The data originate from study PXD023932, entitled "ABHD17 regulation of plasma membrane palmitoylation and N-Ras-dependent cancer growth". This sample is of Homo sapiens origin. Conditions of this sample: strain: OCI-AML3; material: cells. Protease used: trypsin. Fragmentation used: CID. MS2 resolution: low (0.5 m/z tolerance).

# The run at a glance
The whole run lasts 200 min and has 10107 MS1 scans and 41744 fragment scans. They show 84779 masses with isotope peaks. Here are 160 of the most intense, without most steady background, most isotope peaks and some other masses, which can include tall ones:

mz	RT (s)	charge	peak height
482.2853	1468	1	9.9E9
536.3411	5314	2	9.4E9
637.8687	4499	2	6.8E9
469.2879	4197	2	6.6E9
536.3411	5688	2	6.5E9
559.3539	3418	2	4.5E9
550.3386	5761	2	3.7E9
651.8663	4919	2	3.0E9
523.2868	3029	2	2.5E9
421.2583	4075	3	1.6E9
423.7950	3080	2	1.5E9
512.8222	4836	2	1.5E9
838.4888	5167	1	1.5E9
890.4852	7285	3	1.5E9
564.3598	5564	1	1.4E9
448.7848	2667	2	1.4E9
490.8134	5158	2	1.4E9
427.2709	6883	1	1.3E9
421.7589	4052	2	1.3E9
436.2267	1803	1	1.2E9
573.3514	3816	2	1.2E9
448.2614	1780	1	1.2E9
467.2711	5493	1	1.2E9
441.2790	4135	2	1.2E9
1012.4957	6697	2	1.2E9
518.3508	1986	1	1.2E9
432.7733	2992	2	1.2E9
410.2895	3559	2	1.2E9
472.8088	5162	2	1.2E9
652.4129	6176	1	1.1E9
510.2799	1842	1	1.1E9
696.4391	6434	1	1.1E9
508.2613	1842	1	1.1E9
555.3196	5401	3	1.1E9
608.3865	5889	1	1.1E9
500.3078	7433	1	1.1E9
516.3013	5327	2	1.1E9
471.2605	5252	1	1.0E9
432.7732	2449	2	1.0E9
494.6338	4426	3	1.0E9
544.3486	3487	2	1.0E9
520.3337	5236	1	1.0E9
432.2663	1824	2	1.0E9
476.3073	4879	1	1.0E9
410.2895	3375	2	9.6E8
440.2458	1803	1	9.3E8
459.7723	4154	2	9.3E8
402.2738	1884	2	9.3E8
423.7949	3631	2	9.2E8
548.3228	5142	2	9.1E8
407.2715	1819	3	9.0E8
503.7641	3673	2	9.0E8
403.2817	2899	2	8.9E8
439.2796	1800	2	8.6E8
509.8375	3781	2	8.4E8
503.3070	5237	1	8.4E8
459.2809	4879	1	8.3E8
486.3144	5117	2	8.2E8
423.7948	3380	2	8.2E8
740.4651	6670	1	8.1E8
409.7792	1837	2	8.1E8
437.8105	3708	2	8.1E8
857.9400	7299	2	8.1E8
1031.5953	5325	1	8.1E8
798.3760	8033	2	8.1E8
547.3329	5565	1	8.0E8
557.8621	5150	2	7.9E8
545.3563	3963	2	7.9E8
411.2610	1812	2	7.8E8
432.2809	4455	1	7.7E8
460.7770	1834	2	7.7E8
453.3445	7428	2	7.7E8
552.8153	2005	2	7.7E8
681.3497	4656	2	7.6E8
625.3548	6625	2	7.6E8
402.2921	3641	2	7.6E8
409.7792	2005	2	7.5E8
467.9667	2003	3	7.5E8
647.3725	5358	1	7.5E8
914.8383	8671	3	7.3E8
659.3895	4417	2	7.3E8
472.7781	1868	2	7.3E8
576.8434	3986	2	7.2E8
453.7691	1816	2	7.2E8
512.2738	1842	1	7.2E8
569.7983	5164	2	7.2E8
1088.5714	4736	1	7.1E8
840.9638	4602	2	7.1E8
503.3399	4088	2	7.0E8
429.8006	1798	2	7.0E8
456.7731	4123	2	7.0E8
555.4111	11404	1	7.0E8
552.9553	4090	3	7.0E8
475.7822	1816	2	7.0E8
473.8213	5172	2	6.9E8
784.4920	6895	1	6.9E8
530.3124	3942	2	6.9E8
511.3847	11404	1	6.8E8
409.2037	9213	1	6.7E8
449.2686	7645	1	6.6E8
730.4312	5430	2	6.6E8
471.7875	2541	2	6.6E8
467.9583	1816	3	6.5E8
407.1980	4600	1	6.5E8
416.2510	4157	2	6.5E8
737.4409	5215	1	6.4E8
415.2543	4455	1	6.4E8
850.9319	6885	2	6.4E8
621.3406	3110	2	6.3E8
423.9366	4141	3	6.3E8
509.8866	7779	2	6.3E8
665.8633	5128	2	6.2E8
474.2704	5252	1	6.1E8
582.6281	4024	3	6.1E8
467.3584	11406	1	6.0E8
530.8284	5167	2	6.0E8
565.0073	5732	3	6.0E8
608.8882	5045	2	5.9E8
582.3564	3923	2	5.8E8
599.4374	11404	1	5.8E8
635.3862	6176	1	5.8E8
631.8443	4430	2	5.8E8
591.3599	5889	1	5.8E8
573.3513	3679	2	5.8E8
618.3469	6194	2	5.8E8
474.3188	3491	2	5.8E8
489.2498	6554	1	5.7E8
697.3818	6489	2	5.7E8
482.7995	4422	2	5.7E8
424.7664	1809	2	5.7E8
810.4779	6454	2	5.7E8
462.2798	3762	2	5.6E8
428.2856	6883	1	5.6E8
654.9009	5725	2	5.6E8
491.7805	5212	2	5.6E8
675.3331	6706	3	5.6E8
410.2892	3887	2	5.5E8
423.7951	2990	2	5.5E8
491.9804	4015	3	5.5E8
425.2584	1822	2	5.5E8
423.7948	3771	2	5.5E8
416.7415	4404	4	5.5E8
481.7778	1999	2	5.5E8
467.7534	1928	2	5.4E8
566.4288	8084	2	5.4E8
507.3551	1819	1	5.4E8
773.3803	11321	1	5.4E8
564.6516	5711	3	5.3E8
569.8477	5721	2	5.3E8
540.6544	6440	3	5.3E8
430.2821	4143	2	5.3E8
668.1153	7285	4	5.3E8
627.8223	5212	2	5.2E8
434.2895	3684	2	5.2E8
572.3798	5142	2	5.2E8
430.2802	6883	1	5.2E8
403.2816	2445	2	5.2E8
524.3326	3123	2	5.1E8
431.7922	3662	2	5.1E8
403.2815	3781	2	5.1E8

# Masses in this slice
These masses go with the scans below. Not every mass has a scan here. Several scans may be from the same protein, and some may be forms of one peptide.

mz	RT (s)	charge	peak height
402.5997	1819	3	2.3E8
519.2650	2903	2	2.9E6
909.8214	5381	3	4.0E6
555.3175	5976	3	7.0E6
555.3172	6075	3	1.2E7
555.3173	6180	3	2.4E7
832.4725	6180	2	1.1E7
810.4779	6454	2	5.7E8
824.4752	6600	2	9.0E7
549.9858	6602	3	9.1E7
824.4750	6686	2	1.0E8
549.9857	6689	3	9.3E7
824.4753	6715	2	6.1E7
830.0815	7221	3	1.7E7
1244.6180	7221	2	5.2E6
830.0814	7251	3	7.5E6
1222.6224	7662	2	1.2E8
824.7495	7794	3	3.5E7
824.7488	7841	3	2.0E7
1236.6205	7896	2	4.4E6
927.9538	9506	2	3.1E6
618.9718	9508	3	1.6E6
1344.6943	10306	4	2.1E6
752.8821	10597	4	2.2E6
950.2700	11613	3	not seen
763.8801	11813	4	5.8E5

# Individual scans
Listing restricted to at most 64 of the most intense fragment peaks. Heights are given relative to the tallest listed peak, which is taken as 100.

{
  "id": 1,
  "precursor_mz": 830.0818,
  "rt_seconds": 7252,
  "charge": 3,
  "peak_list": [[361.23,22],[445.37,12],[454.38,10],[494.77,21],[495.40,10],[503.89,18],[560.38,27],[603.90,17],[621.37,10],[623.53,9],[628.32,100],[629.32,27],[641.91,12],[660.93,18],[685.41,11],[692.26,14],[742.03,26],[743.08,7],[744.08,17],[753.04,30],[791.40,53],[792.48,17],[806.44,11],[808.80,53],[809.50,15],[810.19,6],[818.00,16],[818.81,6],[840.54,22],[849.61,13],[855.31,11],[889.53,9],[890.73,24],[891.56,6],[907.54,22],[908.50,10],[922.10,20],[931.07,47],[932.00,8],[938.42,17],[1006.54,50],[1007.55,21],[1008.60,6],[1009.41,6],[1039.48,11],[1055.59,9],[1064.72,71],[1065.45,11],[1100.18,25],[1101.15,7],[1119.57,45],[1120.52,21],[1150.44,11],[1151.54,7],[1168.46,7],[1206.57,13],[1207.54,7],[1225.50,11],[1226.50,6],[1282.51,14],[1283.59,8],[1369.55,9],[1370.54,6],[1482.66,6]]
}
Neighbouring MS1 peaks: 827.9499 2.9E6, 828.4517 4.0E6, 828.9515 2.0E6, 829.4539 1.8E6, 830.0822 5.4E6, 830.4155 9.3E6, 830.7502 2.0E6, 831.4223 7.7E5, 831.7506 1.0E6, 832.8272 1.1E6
Annotated peaks: 361.23: y3 +ADR, 628.32: y6 +PGI, 791.40: y7 +Y, 938.42: y8 +M(ox), 1039.48: y9 +T, 1168.46: y10 +T(fo), 1225.50: y11 +G, 1282.51: y12 +G, 641.91: y12++, 1369.55: y13 +S, 685.41: y13++, 1482.66: y14 +L, 742.03: y14++, 621.37: b3 +(tmt)-DLY, 692.26: b4 +A, 806.44: b5 +N, 907.54: b6 +T, 454.38: b6++, 1006.54: b7 +V, 503.89: b7++, 1119.57: b8 +L, 1206.57: b9 +S, 660.93: b11++ +GG, 849.61: b14++ +T(fo)TM(ox), 931.07: b15++ +Y, 1064.72: b18++ +PGI, 1100.18: b19++ +A, 889.53: b6-H2O, 623.53: b10-H2O++, 840.54: b14-H2O++, 922.10: b15-H2O++, 1055.59: b18-H2O++, 629.32: y6 isotope, 792.48: y7 isotope, 908.50: b6 isotope, 1007.55: b7 isotope, 1120.52: b8 isotope, 1226.50: y11 isotope, 1283.59: y12 isotope, 1370.54: y13 isotope
Candidates:
  (tmt)-DLYANTVLSGGT(fo)TM(ox)YPGIADR - 0.80
  (tmt)-DLYANTVLSGGTT(fo)M(ox)YPGIADR - 0.10
Source protein: Actin, cytoplasmic 2 (ACTG1, P63261) (or a close relative)

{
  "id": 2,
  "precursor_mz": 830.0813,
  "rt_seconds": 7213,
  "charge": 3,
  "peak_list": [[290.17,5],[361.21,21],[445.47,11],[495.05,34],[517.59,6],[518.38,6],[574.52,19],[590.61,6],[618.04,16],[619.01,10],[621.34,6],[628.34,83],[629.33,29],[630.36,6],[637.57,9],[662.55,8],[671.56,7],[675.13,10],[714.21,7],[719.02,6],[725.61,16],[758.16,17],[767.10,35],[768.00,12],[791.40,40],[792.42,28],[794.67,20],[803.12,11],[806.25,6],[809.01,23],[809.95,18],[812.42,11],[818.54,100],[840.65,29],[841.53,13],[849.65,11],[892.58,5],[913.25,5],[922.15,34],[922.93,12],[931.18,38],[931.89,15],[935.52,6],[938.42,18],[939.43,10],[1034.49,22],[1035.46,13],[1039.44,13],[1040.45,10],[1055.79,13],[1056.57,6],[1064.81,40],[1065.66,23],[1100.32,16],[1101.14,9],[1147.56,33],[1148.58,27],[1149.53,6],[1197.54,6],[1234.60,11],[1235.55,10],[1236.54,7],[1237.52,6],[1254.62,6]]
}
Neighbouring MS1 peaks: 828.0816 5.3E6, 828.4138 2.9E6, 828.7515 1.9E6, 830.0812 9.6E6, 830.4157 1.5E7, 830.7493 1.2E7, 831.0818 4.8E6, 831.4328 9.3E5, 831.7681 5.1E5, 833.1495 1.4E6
Annotated peaks: 290.17: y2 +DR, 361.21: y3 +A, 628.34: y6 +PGI, 791.40: y7 +Y, 938.42: y8 +M(ox), 1039.44: y9 +T, 1197.54: y11 +GT, 1254.62: y12 +G, 671.56: y13++ +S, 621.34: b3 +(tmt)-DLY, 935.52: b6 +ANT(fo), 1034.49: b7 +V, 1147.56: b8 +L, 1234.60: b9 +S, 675.13: b11++ +GG, 725.61: b12++ +T, 849.65: b14++ +TM(ox), 931.18: b15++ +Y, 1064.81: b18++ +PGI, 1100.32: b19++ +A, 719.02: y14-H2O++, 637.57: b10-H2O++, 767.10: b13-H2O++, 922.15: b15-H2O++, 629.33: y6 isotope, 939.43: y8 isotope, 1035.46: b7 isotope, 1040.45: y9 isotope, 1148.58: b8 isotope, 1235.55: b9 isotope
Candidates:
  (tmt)-DLYANT(fo)VLSGGTTM(ox)YPGIADR - 0.90
Source protein: Actin, cytoplasmic 2 (ACTG1, P63261) (or a close relative)

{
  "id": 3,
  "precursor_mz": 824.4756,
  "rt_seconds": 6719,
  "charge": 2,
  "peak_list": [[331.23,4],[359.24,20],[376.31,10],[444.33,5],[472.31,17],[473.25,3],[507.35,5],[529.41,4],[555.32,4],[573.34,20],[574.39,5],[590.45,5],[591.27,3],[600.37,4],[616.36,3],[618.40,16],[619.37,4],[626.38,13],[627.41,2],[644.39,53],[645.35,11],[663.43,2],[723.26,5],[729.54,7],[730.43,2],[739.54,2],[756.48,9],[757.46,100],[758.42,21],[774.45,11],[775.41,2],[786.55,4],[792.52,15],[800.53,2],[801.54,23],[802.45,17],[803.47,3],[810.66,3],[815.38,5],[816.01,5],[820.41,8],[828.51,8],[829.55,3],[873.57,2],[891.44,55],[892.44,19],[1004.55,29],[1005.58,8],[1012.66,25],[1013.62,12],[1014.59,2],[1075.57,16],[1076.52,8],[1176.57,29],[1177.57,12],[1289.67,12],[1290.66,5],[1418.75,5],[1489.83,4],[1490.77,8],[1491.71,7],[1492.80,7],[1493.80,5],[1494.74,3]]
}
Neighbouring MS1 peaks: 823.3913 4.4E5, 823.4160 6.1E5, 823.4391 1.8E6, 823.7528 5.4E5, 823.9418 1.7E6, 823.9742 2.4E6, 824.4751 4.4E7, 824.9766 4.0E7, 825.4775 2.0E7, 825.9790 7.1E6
Annotated peaks: 376.31: y1 +K(tmt), 507.35: y2 +M, 723.26: y4 +ST(fo), 820.41: y5 +P, 891.44: y6 +A, 1004.55: y7 +L, 1075.57: y8 +A, 1176.57: y9 +T, 1289.67: y10 +I, 359.24: b1 +(tmt)-E, 472.31: b2 +I, 573.34: b3 +T, 644.39: b4 +A, 757.46: b5 +L, 828.51: b6 +A, 1012.66: b8 +PS, 618.40: y3-H2O, 873.57: y6-H2O, 555.32: b3-H2O, 626.38: b4-H2O, 739.54: b5-H2O, 331.23: a1, 444.33: a2, 616.36: a4, 729.54: a5, 800.53: a6, 815.38: parent-H2O++, 473.25: b2 isotope, 574.39: b3 isotope, 627.41: b4-H2O isotope, 645.35: b4 isotope, 758.42: b5 isotope, 829.55: b6 isotope, 892.44: y6 isotope, 1005.58: y7 isotope, 1013.62: b8 isotope, 1076.52: y8 isotope, 1177.57: y9 isotope, 1290.66: y10 isotope
Candidates:
  (tmt)-EITALAPST(fo)MK(tmt) - 0.60
  (tmt)-EITALAPS(fo)TMK(tmt) - 0.30
Source protein: Actin, cytoplasmic 2 (ACTG1, P63261) (or a close relative)

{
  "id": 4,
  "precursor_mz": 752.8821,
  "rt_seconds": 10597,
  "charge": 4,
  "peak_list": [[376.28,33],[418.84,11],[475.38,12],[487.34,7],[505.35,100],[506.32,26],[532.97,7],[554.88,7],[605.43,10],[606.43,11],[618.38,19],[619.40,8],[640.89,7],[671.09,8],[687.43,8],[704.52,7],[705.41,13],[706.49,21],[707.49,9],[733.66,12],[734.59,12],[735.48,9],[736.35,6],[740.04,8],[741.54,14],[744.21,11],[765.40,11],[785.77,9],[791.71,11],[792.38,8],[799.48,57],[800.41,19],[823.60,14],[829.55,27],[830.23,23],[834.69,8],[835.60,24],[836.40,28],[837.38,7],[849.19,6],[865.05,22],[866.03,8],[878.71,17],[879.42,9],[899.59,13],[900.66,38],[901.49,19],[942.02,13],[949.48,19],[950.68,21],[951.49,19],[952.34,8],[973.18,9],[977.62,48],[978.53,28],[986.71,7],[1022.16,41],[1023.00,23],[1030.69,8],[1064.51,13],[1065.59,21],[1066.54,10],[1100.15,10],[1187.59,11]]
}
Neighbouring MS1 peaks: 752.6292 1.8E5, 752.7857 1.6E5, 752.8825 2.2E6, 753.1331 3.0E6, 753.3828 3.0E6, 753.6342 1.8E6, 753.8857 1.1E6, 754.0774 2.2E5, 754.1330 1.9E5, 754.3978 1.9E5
Annotated peaks: 376.28: y1 +K(tmt), 505.35: y2 +E, 618.38: y3 +L, 705.41: y4 +S, 792.38: y5 +S, 879.42: y6 +S, 554.88: y9++ +AAS, 605.43: y10++ +T, 640.89: y11++ +A, 706.49: y12++ +M, 899.59: y15++ +EQE, 973.18: y16++ +F, 1030.69: y17++ +D, 765.40: b4, 836.40: b5 +A, 949.48: b6 +L, 1064.51: b7 +D, 799.48: b11++, 865.05: b12++ +M, 900.66: b13++ +A, 986.71: b15++ +TA, 1022.16: b16++ +A, 1065.59: b17++ +S, 487.34: y2-H2O, 687.43: y4-H2O, 942.02: b14-H2O++, 977.62: b15-H2O++, 1100.15: b18-H2O++, 506.32: y2 isotope, 619.40: y3 isotope, 837.38: b5 isotope
Candidates:
  (tmt)-LC(cam)YVALDFEQEMATAASSSSLEK(tmt) - 0.99
Source protein: Actin, cytoplasmic 2 (ACTG1, P63261) (or a close relative)

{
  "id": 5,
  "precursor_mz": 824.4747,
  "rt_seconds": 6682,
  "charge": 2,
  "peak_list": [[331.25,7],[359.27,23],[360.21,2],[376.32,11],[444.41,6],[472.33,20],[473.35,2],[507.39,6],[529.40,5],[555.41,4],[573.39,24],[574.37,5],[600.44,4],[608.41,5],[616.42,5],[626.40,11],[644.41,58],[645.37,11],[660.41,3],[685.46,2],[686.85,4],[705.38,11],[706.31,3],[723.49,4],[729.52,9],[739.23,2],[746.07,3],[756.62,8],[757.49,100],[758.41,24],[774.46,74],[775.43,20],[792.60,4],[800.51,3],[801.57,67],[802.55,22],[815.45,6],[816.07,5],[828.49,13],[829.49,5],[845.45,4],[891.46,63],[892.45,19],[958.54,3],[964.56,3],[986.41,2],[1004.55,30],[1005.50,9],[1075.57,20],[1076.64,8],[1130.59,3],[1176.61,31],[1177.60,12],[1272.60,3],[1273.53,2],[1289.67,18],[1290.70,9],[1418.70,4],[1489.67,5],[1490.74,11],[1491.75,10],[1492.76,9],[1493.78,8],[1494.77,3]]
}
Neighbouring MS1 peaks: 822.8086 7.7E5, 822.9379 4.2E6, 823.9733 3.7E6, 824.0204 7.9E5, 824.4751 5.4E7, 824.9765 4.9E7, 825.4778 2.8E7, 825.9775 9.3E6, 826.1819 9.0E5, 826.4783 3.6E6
Annotated peaks: 376.32: y1 +K(tmt), 507.39: y2 +M, 608.41: y3 +T, 723.49: y4 +S(fo), 891.46: y6 +AP, 1004.55: y7 +L, 1075.57: y8 +A, 1176.61: y9 +T, 1289.67: y10 +I, 472.33: b2 +(tmt)-EI, 573.39: b3 +T, 644.41: b4 +A, 757.49: b5 +L, 828.49: b6 +A, 1272.60: b10, 705.38: y4-H2O, 555.41: b3-H2O, 626.40: b4-H2O, 331.25: a1, 444.41: a2, 616.42: a4, 729.52: a5, 800.51: a6, 359.27: b1 or y1-NH3, 815.45: parent-H2O++, 473.35: b2 isotope, 574.37: b3 isotope, 645.37: b4 isotope, 758.41: b5 isotope, 829.49: b6 isotope, 892.45: y6 isotope, 1005.50: y7 isotope, 1076.64: y8 isotope, 1177.60: y9 isotope, 1273.53: b10 isotope, 1290.70: y10 isotope
Candidates:
  (tmt)-EITALAPS(fo)TMK(tmt) - 0.85
Source protein: Actin, cytoplasmic 2 (ACTG1, P63261) (or a close relative)

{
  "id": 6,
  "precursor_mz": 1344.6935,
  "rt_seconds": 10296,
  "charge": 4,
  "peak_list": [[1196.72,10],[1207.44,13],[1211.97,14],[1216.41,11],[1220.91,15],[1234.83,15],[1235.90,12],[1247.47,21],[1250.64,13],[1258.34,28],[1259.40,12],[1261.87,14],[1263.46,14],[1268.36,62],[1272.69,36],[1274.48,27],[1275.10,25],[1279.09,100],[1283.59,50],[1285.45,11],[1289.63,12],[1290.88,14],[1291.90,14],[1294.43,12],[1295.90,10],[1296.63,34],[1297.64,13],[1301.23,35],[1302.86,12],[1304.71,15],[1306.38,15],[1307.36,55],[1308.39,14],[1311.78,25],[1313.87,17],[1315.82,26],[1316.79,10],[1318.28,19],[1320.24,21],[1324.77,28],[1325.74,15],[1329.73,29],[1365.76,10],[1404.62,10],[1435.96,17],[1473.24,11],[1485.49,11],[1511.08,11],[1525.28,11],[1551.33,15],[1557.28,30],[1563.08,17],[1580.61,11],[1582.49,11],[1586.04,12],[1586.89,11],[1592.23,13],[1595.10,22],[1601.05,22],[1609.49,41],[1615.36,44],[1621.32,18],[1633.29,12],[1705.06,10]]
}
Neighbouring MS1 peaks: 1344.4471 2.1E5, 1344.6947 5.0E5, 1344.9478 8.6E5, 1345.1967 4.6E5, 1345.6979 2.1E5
Annotated peaks: no assignments
Candidates: no peptide assigned

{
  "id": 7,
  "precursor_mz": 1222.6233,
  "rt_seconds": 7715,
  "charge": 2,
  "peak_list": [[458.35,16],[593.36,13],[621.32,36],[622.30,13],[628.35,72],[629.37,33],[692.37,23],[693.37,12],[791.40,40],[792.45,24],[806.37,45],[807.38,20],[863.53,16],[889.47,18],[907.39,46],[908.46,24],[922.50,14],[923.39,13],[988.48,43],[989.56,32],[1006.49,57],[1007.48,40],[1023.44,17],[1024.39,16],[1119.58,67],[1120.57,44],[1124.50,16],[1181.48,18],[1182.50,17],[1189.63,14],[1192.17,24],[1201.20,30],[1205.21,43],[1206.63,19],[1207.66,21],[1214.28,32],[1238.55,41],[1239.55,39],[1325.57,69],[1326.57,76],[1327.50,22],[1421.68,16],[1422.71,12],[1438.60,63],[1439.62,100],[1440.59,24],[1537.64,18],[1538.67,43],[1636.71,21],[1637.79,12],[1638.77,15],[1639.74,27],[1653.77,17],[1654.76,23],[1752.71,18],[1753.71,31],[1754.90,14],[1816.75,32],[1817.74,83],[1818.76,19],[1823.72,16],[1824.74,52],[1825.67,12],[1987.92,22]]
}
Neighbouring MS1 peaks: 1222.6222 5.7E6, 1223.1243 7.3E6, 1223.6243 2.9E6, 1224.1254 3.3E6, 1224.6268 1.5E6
Relative to scan 2, this peptide measures about 43.99 Da lighter. Recurring here: that scan's b3, y6 and y7.
Annotated peaks: 628.35: y6, 791.40: y7 +Y, 922.50: y8 +M, 1023.44: y9 +T, 1124.50: y10 +T, 1181.48: y11 +G, 1238.55: y12 +G, 1325.57: y13 +S, 1438.60: y14 +L, 1537.64: y15 +V, 1638.77: y16 +T, 1752.71: y17 +N, 1823.72: y18 +A, 458.35: b2 +(tmt)-DL, 621.32: b3 +Y, 692.37: b4 +A, 806.37: b5 +N, 907.39: b6 +T, 1006.49: b7 +V, 1119.58: b8 +L, 1206.63: b9 +S, 1421.68: b12 +GGT, 1653.77: b14 +TM, 1816.75: b15 +Y, 889.47: b6-H2O, 988.48: b7-H2O, 1189.63: b9-NH3, 1636.71: b14-NH3, 593.36: a3, 622.30: b3 isotope, 629.37: y6 isotope, 693.37: b4 isotope, 792.45: y7 isotope, 807.38: b5 isotope, 908.46: b6 isotope, 989.56: b7-H2O isotope, 1007.48: b7 isotope, 1120.57: b8 isotope, 1182.50: y11 isotope, 1239.55: y12 isotope, 1422.71: b12 isotope, 1637.79: b14-NH3 isotope
Candidates:
  (tmt)-DLYANTVLSGGTTMYPGIADR - 0.99
Source protein: Actin, cytoplasmic 2 (ACTG1, P63261) (or a close relative)

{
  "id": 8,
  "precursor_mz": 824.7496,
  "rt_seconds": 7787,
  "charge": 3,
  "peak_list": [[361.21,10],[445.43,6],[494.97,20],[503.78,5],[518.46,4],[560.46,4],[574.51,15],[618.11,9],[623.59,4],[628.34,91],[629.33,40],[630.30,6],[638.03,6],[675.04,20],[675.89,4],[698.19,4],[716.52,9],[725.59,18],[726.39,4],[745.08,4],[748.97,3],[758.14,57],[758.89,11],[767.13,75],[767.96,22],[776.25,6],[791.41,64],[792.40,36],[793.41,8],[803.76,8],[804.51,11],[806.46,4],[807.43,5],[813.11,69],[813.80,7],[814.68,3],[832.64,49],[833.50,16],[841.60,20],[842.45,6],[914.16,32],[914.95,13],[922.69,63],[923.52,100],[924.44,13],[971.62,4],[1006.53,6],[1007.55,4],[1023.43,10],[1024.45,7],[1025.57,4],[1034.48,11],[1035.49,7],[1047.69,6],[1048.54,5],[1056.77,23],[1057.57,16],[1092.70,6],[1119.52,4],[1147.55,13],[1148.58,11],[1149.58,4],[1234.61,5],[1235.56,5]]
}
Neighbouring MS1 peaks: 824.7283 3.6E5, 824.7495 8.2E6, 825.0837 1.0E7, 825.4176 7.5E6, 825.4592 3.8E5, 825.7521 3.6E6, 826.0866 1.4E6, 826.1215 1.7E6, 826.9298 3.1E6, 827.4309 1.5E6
Annotated peaks: 361.21: y3 +ADR, 628.34: y6 +PGI, 791.41: y7 +Y, 1023.43: y9 +TM, 806.46: b5, 1034.48: b7 +T(fo)V, 1147.55: b8 +L, 574.51: b8++, 1234.61: b9 +S, 618.11: b9++, 675.04: b11++ +GG, 725.59: b12++ +T, 841.60: b14++ +TM, 971.62: b16++ +YP, 1056.77: b18++ +GI, 716.52: b12-H2O++, 767.13: b13-H2O++, 832.64: b14-H2O++, 914.16: b15-H2O++, 922.69: y8 or b15++, 629.33: y6 isotope, 792.40: y7 isotope, 1024.45: y9 isotope, 1035.49: b7 isotope, 1148.58: b8 isotope
Candidates:
  (tmt)-DLYANT(fo)VLSGGTTMYPGIADR - 0.45
  (tmt)-DLYANTVLS(fo)GGTTMYPGIADR - 0.40
Source protein: Actin, cytoplasmic 2 (ACTG1, P63261) (or a close relative)

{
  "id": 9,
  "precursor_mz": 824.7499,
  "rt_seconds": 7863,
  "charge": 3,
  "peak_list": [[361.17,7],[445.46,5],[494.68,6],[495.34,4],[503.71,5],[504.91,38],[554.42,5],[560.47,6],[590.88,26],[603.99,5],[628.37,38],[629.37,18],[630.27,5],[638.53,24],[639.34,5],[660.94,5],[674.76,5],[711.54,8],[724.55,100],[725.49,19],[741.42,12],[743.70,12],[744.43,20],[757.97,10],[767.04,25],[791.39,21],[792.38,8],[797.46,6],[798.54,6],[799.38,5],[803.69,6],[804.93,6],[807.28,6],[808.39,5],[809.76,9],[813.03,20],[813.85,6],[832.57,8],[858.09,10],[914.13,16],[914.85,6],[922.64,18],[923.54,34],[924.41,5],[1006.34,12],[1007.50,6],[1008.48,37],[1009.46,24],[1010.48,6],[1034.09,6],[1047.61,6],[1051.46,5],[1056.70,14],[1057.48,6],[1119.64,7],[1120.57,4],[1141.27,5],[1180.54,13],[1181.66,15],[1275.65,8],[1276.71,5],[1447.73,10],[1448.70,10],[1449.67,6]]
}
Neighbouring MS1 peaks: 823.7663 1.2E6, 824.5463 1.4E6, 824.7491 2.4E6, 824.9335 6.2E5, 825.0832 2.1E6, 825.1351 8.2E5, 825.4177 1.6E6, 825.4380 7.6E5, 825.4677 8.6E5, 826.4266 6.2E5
Annotated peaks: 361.17: y3 +ADR, 628.37: y6 +PGI, 791.39: y7 +Y, 922.64: y8 +M, 1051.46: y9 +T(fo), 1008.48: y19++, 1006.34: b7, 1119.64: b8 +L, 660.94: b11++ +SGG, 711.54: b12++ +T, 1056.70: b18++, 1448.70: y14-H2O, 767.04: b13-H2O++, 832.57: b14-H2O++, 914.13: b15-H2O++, 1047.61: b18-H2O++, 629.37: y6 isotope, 792.38: y7 isotope, 1007.50: b7 isotope, 1120.57: b8 isotope
Candidates:
  (tmt)-DLYANTVLSGGTT(fo)MYPGIADR - 0.20
  (tmt)-DLYANTVLS(fo)GGTTMYPGIADR - 0.15
  (tmt)-DLYANTVLSGGT(fo)TMYPGIADR - 0.05
Source protein: Actin, cytoplasmic 2 (ACTG1, P63261) (or a close relative), if the peptide is right

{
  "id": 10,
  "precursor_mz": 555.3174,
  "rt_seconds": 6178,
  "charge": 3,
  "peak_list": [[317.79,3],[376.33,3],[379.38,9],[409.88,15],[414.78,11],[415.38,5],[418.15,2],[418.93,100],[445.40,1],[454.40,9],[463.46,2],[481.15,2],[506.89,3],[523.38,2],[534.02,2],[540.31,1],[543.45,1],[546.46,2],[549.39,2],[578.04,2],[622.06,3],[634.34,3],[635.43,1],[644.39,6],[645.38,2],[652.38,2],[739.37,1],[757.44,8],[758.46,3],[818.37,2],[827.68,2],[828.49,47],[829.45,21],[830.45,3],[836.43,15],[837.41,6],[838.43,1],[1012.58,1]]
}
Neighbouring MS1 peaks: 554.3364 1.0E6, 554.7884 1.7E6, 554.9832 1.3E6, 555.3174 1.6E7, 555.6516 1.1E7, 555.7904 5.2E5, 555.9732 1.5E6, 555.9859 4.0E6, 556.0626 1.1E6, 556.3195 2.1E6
Compared with scan 5, the neutral mass is about 16.00 Da heavier. The peaks in common include that scan's b4, b5, b6 and y1. Moved by the same mass: that scan's y2 to 523.38.
Annotated peaks: 376.33: y1 +K(tmt), 523.38: y2 +M(ox), 652.38: y3 +T(fo), 836.43: y5 +PS, 418.93: y5++, 546.46: y8++ +ALA, 644.39: b4, 757.44: b5 +L, 379.38: b5++, 828.49: b6 +A, 414.78: b6++, 1012.58: b8 +PS, 506.89: b8++, 634.34: y3-H2O, 409.88: y5-H2O++, 454.40: y6++ or b7-H2O++, 635.43: y3-H2O isotope, 645.38: b4 isotope, 758.46: b5 isotope, 829.45: b6 isotope, 837.41: y5 isotope
Candidates:
  (tmt)-EITALAPST(fo)M(ox)K(tmt) - 0.90
Source protein: Actin, cytoplasmic 2 (ACTG1, P63261) (or a close relative)

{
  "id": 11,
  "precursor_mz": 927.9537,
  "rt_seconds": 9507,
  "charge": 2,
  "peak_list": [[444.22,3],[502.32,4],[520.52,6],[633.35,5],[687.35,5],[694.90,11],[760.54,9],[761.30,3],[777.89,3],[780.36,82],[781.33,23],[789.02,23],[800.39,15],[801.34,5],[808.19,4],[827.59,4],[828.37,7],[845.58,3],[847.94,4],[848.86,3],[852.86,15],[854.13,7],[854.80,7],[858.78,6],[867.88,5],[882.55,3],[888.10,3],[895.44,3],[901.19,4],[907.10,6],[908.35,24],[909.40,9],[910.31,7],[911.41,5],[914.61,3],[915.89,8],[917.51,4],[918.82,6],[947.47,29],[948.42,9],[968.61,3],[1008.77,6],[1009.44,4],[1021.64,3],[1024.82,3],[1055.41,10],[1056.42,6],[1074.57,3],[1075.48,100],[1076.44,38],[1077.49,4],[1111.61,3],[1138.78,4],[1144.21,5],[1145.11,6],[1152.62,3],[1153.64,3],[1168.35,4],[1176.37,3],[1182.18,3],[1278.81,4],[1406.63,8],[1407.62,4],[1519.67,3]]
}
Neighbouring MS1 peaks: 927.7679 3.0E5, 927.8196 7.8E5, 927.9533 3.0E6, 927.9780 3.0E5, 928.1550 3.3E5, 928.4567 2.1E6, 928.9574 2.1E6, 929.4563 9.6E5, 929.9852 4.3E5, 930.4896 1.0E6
Annotated peaks: 780.36: y7, 908.35: y8 +Q, 1055.41: y9 +F, 687.35: b4, 800.39: b5 +L, 947.47: b6 +F, 1075.48: b7 +Q, 1406.63: b10 +PSF, 1519.67: b11 +L, 781.33: y7 isotope, 801.34: b5 isotope, 909.40: y8 isotope, 948.42: b6 isotope, 1056.42: y9 isotope, 1076.44: b7 isotope, 1407.62: b10 isotope
Candidates:
  (tmt)-C(cam)PEALFQPSFLGME - 0.90
Source protein: Actin, cytoplasmic 2 (ACTG1, P63261) (or a close relative)

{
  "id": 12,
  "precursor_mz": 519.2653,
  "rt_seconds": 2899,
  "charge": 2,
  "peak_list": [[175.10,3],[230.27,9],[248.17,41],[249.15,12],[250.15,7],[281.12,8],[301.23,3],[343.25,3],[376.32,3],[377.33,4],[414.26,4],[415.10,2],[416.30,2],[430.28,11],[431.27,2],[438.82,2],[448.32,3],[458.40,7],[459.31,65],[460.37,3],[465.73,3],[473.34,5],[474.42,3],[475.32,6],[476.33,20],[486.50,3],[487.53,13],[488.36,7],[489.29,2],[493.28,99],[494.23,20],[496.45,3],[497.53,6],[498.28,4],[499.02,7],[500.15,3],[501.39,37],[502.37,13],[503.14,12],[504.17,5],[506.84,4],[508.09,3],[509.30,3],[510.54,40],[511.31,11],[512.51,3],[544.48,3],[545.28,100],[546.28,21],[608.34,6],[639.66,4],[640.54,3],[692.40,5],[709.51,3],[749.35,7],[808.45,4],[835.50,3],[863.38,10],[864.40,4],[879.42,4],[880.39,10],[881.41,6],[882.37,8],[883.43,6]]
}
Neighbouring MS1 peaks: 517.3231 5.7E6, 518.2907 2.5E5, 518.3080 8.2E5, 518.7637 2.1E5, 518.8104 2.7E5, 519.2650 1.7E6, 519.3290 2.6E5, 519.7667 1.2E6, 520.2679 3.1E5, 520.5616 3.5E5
Annotated peaks: 175.10: y1 +R, 493.28: y4 +FGN, 608.34: y5 +D, 301.23: b1 +(tmt)-A, 430.28: b2 +E, 545.28: b3 +D, 692.40: b4 +F, 749.35: b5 +G, 863.38: b6 +N, 510.54: parent-H2O++, 431.27: b2 isotope, 494.23: y4 isotope, 546.28: b3 isotope, 864.40: b6 isotope
Candidates:
  (tmt)-AEDFGNR - 0.98
Source protein: Endoplasmic reticulum mannosyl-oligosaccharide 1,2-alpha-mannosidase (MAN1B1, Q9UKM7)

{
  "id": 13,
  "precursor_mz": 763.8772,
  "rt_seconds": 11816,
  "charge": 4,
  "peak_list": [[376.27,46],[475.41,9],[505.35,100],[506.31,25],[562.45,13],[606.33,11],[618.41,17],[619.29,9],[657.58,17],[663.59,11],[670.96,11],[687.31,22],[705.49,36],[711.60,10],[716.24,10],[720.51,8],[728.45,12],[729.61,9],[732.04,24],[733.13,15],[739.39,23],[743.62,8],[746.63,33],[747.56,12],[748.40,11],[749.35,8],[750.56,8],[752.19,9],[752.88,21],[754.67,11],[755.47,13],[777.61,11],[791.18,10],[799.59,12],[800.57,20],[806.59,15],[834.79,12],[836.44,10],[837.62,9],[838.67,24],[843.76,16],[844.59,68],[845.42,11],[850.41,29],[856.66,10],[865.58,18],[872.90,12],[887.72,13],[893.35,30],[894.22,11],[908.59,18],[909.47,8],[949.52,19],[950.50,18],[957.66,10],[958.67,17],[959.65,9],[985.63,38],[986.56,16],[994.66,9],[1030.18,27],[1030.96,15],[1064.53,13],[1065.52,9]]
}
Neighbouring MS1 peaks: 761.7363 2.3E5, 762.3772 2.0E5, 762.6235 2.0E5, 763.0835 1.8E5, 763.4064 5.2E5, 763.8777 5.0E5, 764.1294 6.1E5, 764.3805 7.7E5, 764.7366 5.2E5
Annotated peaks: 376.27: y1 +K(tmt), 505.35: y2 +E, 618.41: y3 +L, 705.49: y4 +S, 1065.52: y8, 728.45: y12++, 836.44: b5, 949.52: b6 +L, 1064.53: b7 +D, 799.59: b11++, 872.90: b12++ +M(ox), 908.59: b13++ +A, 1030.18: b16++ +TAA, 985.63: b15-H2O++, 994.66: b15++ or y7, 506.31: y2 isotope
Candidates:
  (tmt)-LC(cam)YVALDFEQEM(ox)ATAAS(fo)SSSLEK(tmt) - 0.25
  (tmt)-LC(cam)YVALDFEQEM(ox)ATAASS(fo)SSLEK(tmt) - 0.25
  (tmt)-LC(cam)YVALDFEQEM(ox)ATAASSS(fo)SLEK(tmt) - 0.25
  (tmt)-LC(cam)YVALDFEQEM(ox)ATAASSSS(fo)LEK(tmt) - 0.05
Source protein: Actin, cytoplasmic 2 (ACTG1, P63261) (or a close relative)

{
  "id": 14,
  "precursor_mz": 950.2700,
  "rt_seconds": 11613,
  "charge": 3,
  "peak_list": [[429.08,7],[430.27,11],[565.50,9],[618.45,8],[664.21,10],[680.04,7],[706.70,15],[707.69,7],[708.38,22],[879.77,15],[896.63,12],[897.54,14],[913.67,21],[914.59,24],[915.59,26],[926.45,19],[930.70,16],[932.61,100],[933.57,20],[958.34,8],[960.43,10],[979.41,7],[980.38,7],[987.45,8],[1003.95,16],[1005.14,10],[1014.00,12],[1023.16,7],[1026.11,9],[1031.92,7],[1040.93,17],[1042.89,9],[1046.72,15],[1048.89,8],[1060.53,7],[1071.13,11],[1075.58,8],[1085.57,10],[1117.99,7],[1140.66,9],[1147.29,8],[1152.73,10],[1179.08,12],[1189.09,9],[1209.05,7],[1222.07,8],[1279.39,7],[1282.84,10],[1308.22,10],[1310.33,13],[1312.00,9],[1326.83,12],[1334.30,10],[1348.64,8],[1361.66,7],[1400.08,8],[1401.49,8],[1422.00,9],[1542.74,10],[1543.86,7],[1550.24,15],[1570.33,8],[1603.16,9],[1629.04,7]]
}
Annotated peaks: no assignments
Candidates: not identified

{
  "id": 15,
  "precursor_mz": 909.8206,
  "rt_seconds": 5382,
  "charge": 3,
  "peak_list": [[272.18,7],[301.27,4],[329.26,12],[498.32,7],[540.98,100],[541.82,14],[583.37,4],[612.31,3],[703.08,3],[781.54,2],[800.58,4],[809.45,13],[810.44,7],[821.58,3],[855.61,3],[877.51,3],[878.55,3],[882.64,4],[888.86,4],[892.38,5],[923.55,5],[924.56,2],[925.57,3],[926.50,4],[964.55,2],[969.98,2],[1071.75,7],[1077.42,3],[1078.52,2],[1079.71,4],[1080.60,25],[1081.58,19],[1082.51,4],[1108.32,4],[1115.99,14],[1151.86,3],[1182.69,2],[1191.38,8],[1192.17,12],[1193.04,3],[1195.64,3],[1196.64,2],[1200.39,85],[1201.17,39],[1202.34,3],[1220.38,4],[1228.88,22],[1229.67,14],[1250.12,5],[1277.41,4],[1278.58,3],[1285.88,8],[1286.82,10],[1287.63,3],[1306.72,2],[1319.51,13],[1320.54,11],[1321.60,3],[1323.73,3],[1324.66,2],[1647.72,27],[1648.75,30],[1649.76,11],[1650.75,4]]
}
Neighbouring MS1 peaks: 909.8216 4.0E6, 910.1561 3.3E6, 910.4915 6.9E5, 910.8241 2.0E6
Annotated peaks: 272.18: y2 +PR, 498.32: y4 +PE, 855.61: y5 +K(tmt), 1080.60: y7 +PQ, 540.98: y7++, 1195.64: y8 +D, 1323.73: y9 +Q, 882.64: y13++, 926.50: y14++ +S, 969.98: y15++ +S, 1079.71: y17++ +GY, 1108.32: y18++ +G, 1151.86: y19++ +S, 1200.39: y20++ +P, 329.26: b1 +(tmt)-V, 877.51: b7, 964.55: b8 +S, 1647.72: b14, 1115.99: b17++ +PQK(tmt), 1228.88: b19++ +PE, 1306.72: y9-NH3, 301.27: a1, 1081.58: y7 isotope, 1196.64: y8 isotope, 1324.66: y9 isotope, 1648.75: b14 isotope
Candidates:
  (tmt)-VPSGGYSSINNVQDPQK(tmt)PEPR - 0.99
Source protein: Endoplasmic reticulum mannosyl-oligosaccharide 1,2-alpha-mannosidase (MAN1B1, Q9UKM7)

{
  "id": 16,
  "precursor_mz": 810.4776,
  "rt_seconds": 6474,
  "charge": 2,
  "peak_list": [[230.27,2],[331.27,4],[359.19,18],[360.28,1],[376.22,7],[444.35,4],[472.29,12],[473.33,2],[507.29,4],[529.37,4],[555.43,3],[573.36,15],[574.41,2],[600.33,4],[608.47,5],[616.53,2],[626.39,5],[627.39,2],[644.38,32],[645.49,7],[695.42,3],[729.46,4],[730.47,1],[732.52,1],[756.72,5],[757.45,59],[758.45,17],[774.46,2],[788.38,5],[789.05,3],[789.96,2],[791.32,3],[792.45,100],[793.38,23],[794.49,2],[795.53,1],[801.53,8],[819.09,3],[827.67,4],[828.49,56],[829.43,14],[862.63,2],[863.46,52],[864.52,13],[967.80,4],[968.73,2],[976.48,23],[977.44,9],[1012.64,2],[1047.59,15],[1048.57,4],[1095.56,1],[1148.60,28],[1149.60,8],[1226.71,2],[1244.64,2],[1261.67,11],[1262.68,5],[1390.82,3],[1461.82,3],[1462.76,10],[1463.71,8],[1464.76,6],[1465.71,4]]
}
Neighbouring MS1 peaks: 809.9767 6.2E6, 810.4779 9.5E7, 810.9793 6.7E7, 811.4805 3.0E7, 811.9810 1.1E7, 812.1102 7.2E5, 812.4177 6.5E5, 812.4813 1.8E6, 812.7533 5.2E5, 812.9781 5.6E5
Compared with scan 5, the neutral mass is about 27.99 Da lighter. Shared peaks include that scan's b2, b3, b4, b5, b6, y1, y2 and y3. Shifted by that mass: scan 5's y4 to 695.42, y6 to 863.46, y7 to 976.48, y8 to 1047.59, y9 to 1148.60.
Annotated peaks: 376.22: y1 +K(tmt), 507.29: y2 +M, 608.47: y3 +T, 695.42: y4 +S, 792.45: y5 +P, 863.46: y6 +A, 976.48: y7 +L, 1047.59: y8 +A, 1148.60: y9 +T, 1261.67: y10 +I, 359.19: b1 +(tmt)-E, 472.29: b2 +I, 573.36: b3 +T, 644.38: b4 +A, 757.45: b5 +L, 828.49: b6 +A, 1012.64: b8 +PS, 774.46: y5-H2O, 555.43: b3-H2O, 626.39: b4-H2O, 1226.71: b10-H2O, 331.27: a1, 444.35: a2, 729.46: a5, 801.53: parent-H2O++, 360.28: b1 isotope, 473.33: b2 isotope, 574.41: b3 isotope, 627.39: b4-H2O isotope, 645.49: b4 isotope, 758.45: b5 isotope, 793.38: y5 isotope, 829.43: b6 isotope, 864.52: y6 isotope, 977.44: y7 isotope, 1048.57: y8 isotope, 1149.60: y9 isotope, 1262.68: y10 isotope
Candidates:
  (tmt)-EITALAPSTMK(tmt) - 0.99
Source protein: Actin, cytoplasmic 2 (ACTG1, P63261) (or a close relative)

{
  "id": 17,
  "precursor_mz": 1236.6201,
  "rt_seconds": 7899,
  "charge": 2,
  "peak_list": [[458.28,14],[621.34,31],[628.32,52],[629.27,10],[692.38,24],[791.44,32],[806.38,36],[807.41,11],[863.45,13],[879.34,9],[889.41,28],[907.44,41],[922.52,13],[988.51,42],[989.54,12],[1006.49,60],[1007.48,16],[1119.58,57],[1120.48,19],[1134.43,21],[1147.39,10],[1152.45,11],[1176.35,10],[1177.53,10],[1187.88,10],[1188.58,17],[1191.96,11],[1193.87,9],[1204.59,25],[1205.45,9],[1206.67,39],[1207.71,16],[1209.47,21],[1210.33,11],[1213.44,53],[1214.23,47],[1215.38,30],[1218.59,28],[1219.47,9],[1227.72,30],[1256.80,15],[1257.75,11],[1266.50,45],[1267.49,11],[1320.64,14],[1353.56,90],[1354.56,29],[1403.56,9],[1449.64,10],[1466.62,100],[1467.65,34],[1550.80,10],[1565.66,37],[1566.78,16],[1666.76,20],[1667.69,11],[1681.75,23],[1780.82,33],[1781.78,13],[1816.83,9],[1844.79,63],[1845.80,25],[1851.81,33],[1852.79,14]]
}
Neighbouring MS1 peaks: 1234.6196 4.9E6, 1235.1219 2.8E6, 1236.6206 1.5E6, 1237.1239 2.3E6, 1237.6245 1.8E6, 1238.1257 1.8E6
Annotated peaks: 628.32: y6, 791.44: y7 +Y, 922.52: y8 +M, 1152.45: y10 +TT(fo), 1209.47: y11 +G, 1266.50: y12 +G, 1353.56: y13 +S, 1466.62: y14 +L, 1565.66: y15 +V, 1666.76: y16 +T, 1780.82: y17 +N, 1851.81: y18 +A, 458.28: b2 +(tmt)-DL, 621.34: b3 +Y, 692.38: b4 +A, 806.38: b5 +N, 907.44: b6 +T, 1006.49: b7 +V, 1119.58: b8 +L, 1206.67: b9 +S, 1320.64: b11 +GG, 1550.80: b13 +TT(fo), 1681.75: b14 +M, 1844.79: b15 +Y, 1134.43: y10-H2O, 1449.64: y14-NH3, 889.41: b6-H2O, 988.51: b7-H2O, 1188.58: b9-H2O, 879.34: a6, 1816.83: a15, 1227.72: parent-H2O++, 629.27: y6 isotope, 807.41: b5 isotope, 1007.48: b7 isotope, 1120.48: b8 isotope, 1207.71: b9 isotope, 1210.33: y11 isotope, 1267.49: y12 isotope, 1354.56: y13 isotope, 1467.65: y14 isotope, 1566.78: y15 isotope, 1667.69: y16 isotope, 1781.78: y17 isotope, 1845.80: b15 isotope, 1852.79: y18 isotope
Candidates:
  (tmt)-DLYANTVLSGGTT(fo)MYPGIADR - 0.50
  (tmt)-DLYANTVLSGGT(fo)TMYPGIADR - 0.40
Source protein: Actin, cytoplasmic 2 (ACTG1, P63261) (or a close relative)

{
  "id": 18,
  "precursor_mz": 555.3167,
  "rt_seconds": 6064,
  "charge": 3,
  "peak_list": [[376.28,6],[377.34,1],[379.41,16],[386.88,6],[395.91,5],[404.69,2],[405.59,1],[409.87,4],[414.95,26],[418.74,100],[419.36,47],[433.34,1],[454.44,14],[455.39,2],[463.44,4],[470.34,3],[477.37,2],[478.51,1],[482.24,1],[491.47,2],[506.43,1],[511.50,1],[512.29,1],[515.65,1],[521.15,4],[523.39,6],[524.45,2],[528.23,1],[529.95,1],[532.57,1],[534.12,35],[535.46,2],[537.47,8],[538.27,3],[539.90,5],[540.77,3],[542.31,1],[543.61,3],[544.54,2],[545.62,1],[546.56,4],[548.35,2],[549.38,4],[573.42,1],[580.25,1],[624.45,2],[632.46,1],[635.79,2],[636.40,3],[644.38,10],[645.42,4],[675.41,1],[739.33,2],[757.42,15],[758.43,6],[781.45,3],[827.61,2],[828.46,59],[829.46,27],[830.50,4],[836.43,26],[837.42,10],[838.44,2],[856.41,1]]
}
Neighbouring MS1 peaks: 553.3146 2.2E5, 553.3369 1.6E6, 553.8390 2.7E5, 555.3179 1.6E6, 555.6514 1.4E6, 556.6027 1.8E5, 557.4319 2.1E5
The same precursor as scan 10, but 2 min earlier. A modification may sit on another residue here, which would move the fragments between the two sites. The peaks in common include that scan's b5, b5++, b6, b6++, y1, y2, y5 and y5++.
Annotated peaks: 376.28: y1 +K(tmt), 523.39: y2 +M(ox), 624.45: y3 +T, 836.43: y5 +PS(fo), 418.74: y5++, 644.38: b4, 757.42: b5 +L, 379.41: b5++, 828.46: b6 +A, 414.95: b6++, 454.44: y6++ or b7-H2O++, 377.34: y1 isotope, 524.45: y2 isotope, 645.42: b4 isotope, 758.43: b5 isotope, 829.46: b6 isotope, 837.42: y5 isotope
Candidates:
  (tmt)-EITALAPS(fo)TM(ox)K(tmt) - 0.80
  (tmt)-EITALAPST(fo)M(ox)K(tmt) - 0.10
Source protein: Actin, cytoplasmic 2 (ACTG1, P63261) (or a close relative)

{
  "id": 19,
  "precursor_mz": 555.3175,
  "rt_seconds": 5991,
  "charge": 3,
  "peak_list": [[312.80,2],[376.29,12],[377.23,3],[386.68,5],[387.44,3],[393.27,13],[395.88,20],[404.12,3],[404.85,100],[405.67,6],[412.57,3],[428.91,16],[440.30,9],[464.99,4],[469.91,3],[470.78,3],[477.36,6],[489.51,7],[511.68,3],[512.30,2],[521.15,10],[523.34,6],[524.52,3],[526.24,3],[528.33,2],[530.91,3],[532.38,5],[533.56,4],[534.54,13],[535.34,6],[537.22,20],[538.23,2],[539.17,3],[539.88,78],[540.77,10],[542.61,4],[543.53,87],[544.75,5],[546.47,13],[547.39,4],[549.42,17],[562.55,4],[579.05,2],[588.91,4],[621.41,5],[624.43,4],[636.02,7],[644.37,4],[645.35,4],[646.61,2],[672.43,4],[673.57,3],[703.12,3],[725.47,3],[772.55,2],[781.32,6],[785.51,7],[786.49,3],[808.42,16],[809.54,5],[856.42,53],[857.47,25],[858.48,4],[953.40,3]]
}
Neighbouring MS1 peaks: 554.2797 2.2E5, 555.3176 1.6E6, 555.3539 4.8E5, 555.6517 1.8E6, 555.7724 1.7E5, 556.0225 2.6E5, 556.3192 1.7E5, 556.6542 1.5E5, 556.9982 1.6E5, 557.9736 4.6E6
Compared with scan 5, the neutral mass is about 16.00 Da heavier. Recurring here: that scan's y1. Shifted by that mass: that scan's y2 to 523.34, y3 to 624.43.
Annotated peaks: 376.29: y1 +K(tmt), 523.34: y2 +M(ox), 624.43: y3 +T, 808.42: y5 +PS, 404.85: y5++, 440.30: y6++ +A, 532.38: y8++ +AL, 672.43: b4, 785.51: b5 +L, 393.27: b5++, 856.42: b6 +A, 428.91: b6++, 521.15: b8++ +PS, 395.88: y5-H2O++, 549.42: parent-H2O+++, 377.23: y1 isotope, 786.49: b5 isotope, 809.54: y5 isotope, 857.47: b6 isotope
Candidates:
  (tmt)-EIT(fo)ALAPSTM(ox)K(tmt) - 0.80
Source protein: Actin, cytoplasmic 2 (ACTG1, P63261) (or a close relative), if the peptide is right

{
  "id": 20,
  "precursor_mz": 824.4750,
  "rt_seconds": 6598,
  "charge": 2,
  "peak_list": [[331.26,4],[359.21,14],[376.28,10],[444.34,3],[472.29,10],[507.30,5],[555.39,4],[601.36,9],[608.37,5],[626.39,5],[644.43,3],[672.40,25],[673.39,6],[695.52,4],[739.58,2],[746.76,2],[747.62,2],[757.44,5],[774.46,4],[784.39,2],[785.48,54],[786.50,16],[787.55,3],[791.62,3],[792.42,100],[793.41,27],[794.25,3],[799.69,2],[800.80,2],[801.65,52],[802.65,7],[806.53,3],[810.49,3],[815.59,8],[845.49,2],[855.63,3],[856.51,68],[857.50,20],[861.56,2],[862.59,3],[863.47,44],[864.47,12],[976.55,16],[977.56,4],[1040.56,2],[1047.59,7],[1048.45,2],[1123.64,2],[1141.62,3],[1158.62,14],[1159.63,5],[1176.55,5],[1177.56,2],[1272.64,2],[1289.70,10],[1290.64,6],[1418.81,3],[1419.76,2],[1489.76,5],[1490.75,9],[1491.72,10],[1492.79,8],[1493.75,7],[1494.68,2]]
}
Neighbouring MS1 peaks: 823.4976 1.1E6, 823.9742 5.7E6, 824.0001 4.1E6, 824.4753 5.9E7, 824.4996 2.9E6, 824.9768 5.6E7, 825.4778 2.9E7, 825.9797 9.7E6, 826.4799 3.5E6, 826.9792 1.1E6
The same precursor as scan 5. A modification may sit on another residue here, which would move the fragments between the two sites. Recurring here: scan 5's b2, b10, y1, y2, y3, y9 and y10.
Annotated peaks: 376.28: y1 +K(tmt), 507.30: y2 +M, 608.37: y3 +T, 695.52: y4 +S, 792.42: y5 +P, 863.47: y6 +A, 976.55: y7 +L, 1047.59: y8 +A, 1176.55: y9 +T(fo), 1289.70: y10 +I, 359.21: b1 +(tmt)-E, 472.29: b2 +I, 601.36: b3 +T(fo), 672.40: b4 +A, 785.48: b5 +L, 856.51: b6 +A, 1040.56: b8 +PS, 1141.62: b9 +T, 1272.64: b10 +M, 774.46: y5-H2O, 845.49: y6-H2O, 1158.62: y9-H2O, 1123.64: b9-H2O, 331.26: a1, 444.34: a2, 644.43: a4, 757.44: a5, 815.59: parent-H2O++, 673.39: b4 isotope, 786.50: b5 isotope, 793.41: y5 isotope, 857.50: b6 isotope, 864.47: y6 isotope, 977.56: y7 isotope, 1048.45: y8 isotope, 1177.56: y9 isotope, 1290.64: y10 isotope
Candidates:
  (tmt)-EIT(fo)ALAPSTMK(tmt) - 0.90
Source protein: Actin, cytoplasmic 2 (ACTG1, P63261) (or a close relative)

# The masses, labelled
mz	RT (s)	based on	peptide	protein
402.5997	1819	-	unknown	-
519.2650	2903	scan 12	(tmt)-AEDFGNR	MAN1B1
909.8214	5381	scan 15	(tmt)-VPSGGYSSINNVQDPQK(tmt)PEPR	MAN1B1
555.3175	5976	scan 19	(tmt)-EIT(fo)ALAPSTM(ox)K(tmt) (uncertain)	ACTG1 (or a close relative), if the peptide is right
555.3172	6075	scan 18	(tmt)-EITALAPS(fo)TM(ox)K(tmt) (site uncertain)	ACTG1 (or a close relative)
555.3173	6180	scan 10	(tmt)-EITALAPST(fo)M(ox)K(tmt)	ACTG1 (or a close relative)
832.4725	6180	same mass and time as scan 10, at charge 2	(tmt)-EITALAPST(fo)M(ox)K(tmt)	ACTG1 (or a close relative)
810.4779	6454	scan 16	(tmt)-EITALAPSTMK(tmt)	ACTG1 (or a close relative)
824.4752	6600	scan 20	(tmt)-EIT(fo)ALAPSTMK(tmt)	ACTG1 (or a close relative)
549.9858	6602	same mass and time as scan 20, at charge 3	(tmt)-EIT(fo)ALAPSTMK(tmt)	ACTG1 (or a close relative)
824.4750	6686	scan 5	(tmt)-EITALAPS(fo)TMK(tmt)	ACTG1 (or a close relative)
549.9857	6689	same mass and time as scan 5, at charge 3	(tmt)-EITALAPS(fo)TMK(tmt)	ACTG1 (or a close relative)
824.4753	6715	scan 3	(tmt)-EITALAPST(fo)MK(tmt) (site uncertain)	ACTG1 (or a close relative)
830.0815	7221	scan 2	(tmt)-DLYANT(fo)VLSGGTTM(ox)YPGIADR	ACTG1 (or a close relative)
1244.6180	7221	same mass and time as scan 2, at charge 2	(tmt)-DLYANT(fo)VLSGGTTM(ox)YPGIADR	ACTG1 (or a close relative)
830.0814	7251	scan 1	(tmt)-DLYANTVLSGGT(fo)TM(ox)YPGIADR (site uncertain)	ACTG1 (or a close relative)
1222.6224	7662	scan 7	(tmt)-DLYANTVLSGGTTMYPGIADR	ACTG1 (or a close relative)
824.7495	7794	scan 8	(tmt)-DLYANT(fo)VLSGGTTMYPGIADR (site uncertain)	ACTG1 (or a close relative)
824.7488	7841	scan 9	(tmt)-DLYANTVLSGGTT(fo)MYPGIADR (only a guess)	ACTG1 (or a close relative), if the peptide is right
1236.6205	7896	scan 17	(tmt)-DLYANTVLSGGTT(fo)MYPGIADR (site uncertain)	ACTG1 (or a close relative)
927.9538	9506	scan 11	(tmt)-C(cam)PEALFQPSFLGME	ACTG1 (or a close relative)
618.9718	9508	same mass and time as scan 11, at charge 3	(tmt)-C(cam)PEALFQPSFLGME	ACTG1 (or a close relative)
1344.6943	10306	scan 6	unknown	-
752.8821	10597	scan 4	(tmt)-LC(cam)YVALDFEQEMATAASSSSLEK(tmt)	ACTG1 (or a close relative)
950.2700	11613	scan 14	unknown	-
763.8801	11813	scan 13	(tmt)-LC(cam)YVALDFEQEM(ox)ATAAS(fo)SSSLEK(tmt) (site uncertain)	ACTG1 (or a close relative)

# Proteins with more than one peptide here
- Scans 1, 2, 3, 4, 5, 7, 8, 10, 11, 13, 16, 17, 18 and 20: 4 peptides of Actin, cytoplasmic 2 (ACTG1, P63261). These scans cover residues 216-238, 257-270, 292-312 and 316-326 of its 375 residues. Each could also come from a close relative. Scans 9 and 19 may belong here too.
- Scans 12 and 15: 2 peptides of Endoplasmic reticulum mannosyl-oligosaccharide 1,2-alpha-mannosidase (MAN1B1, Q9UKM7). These scans cover residues 355-361 and 633-653 of its 699 residues.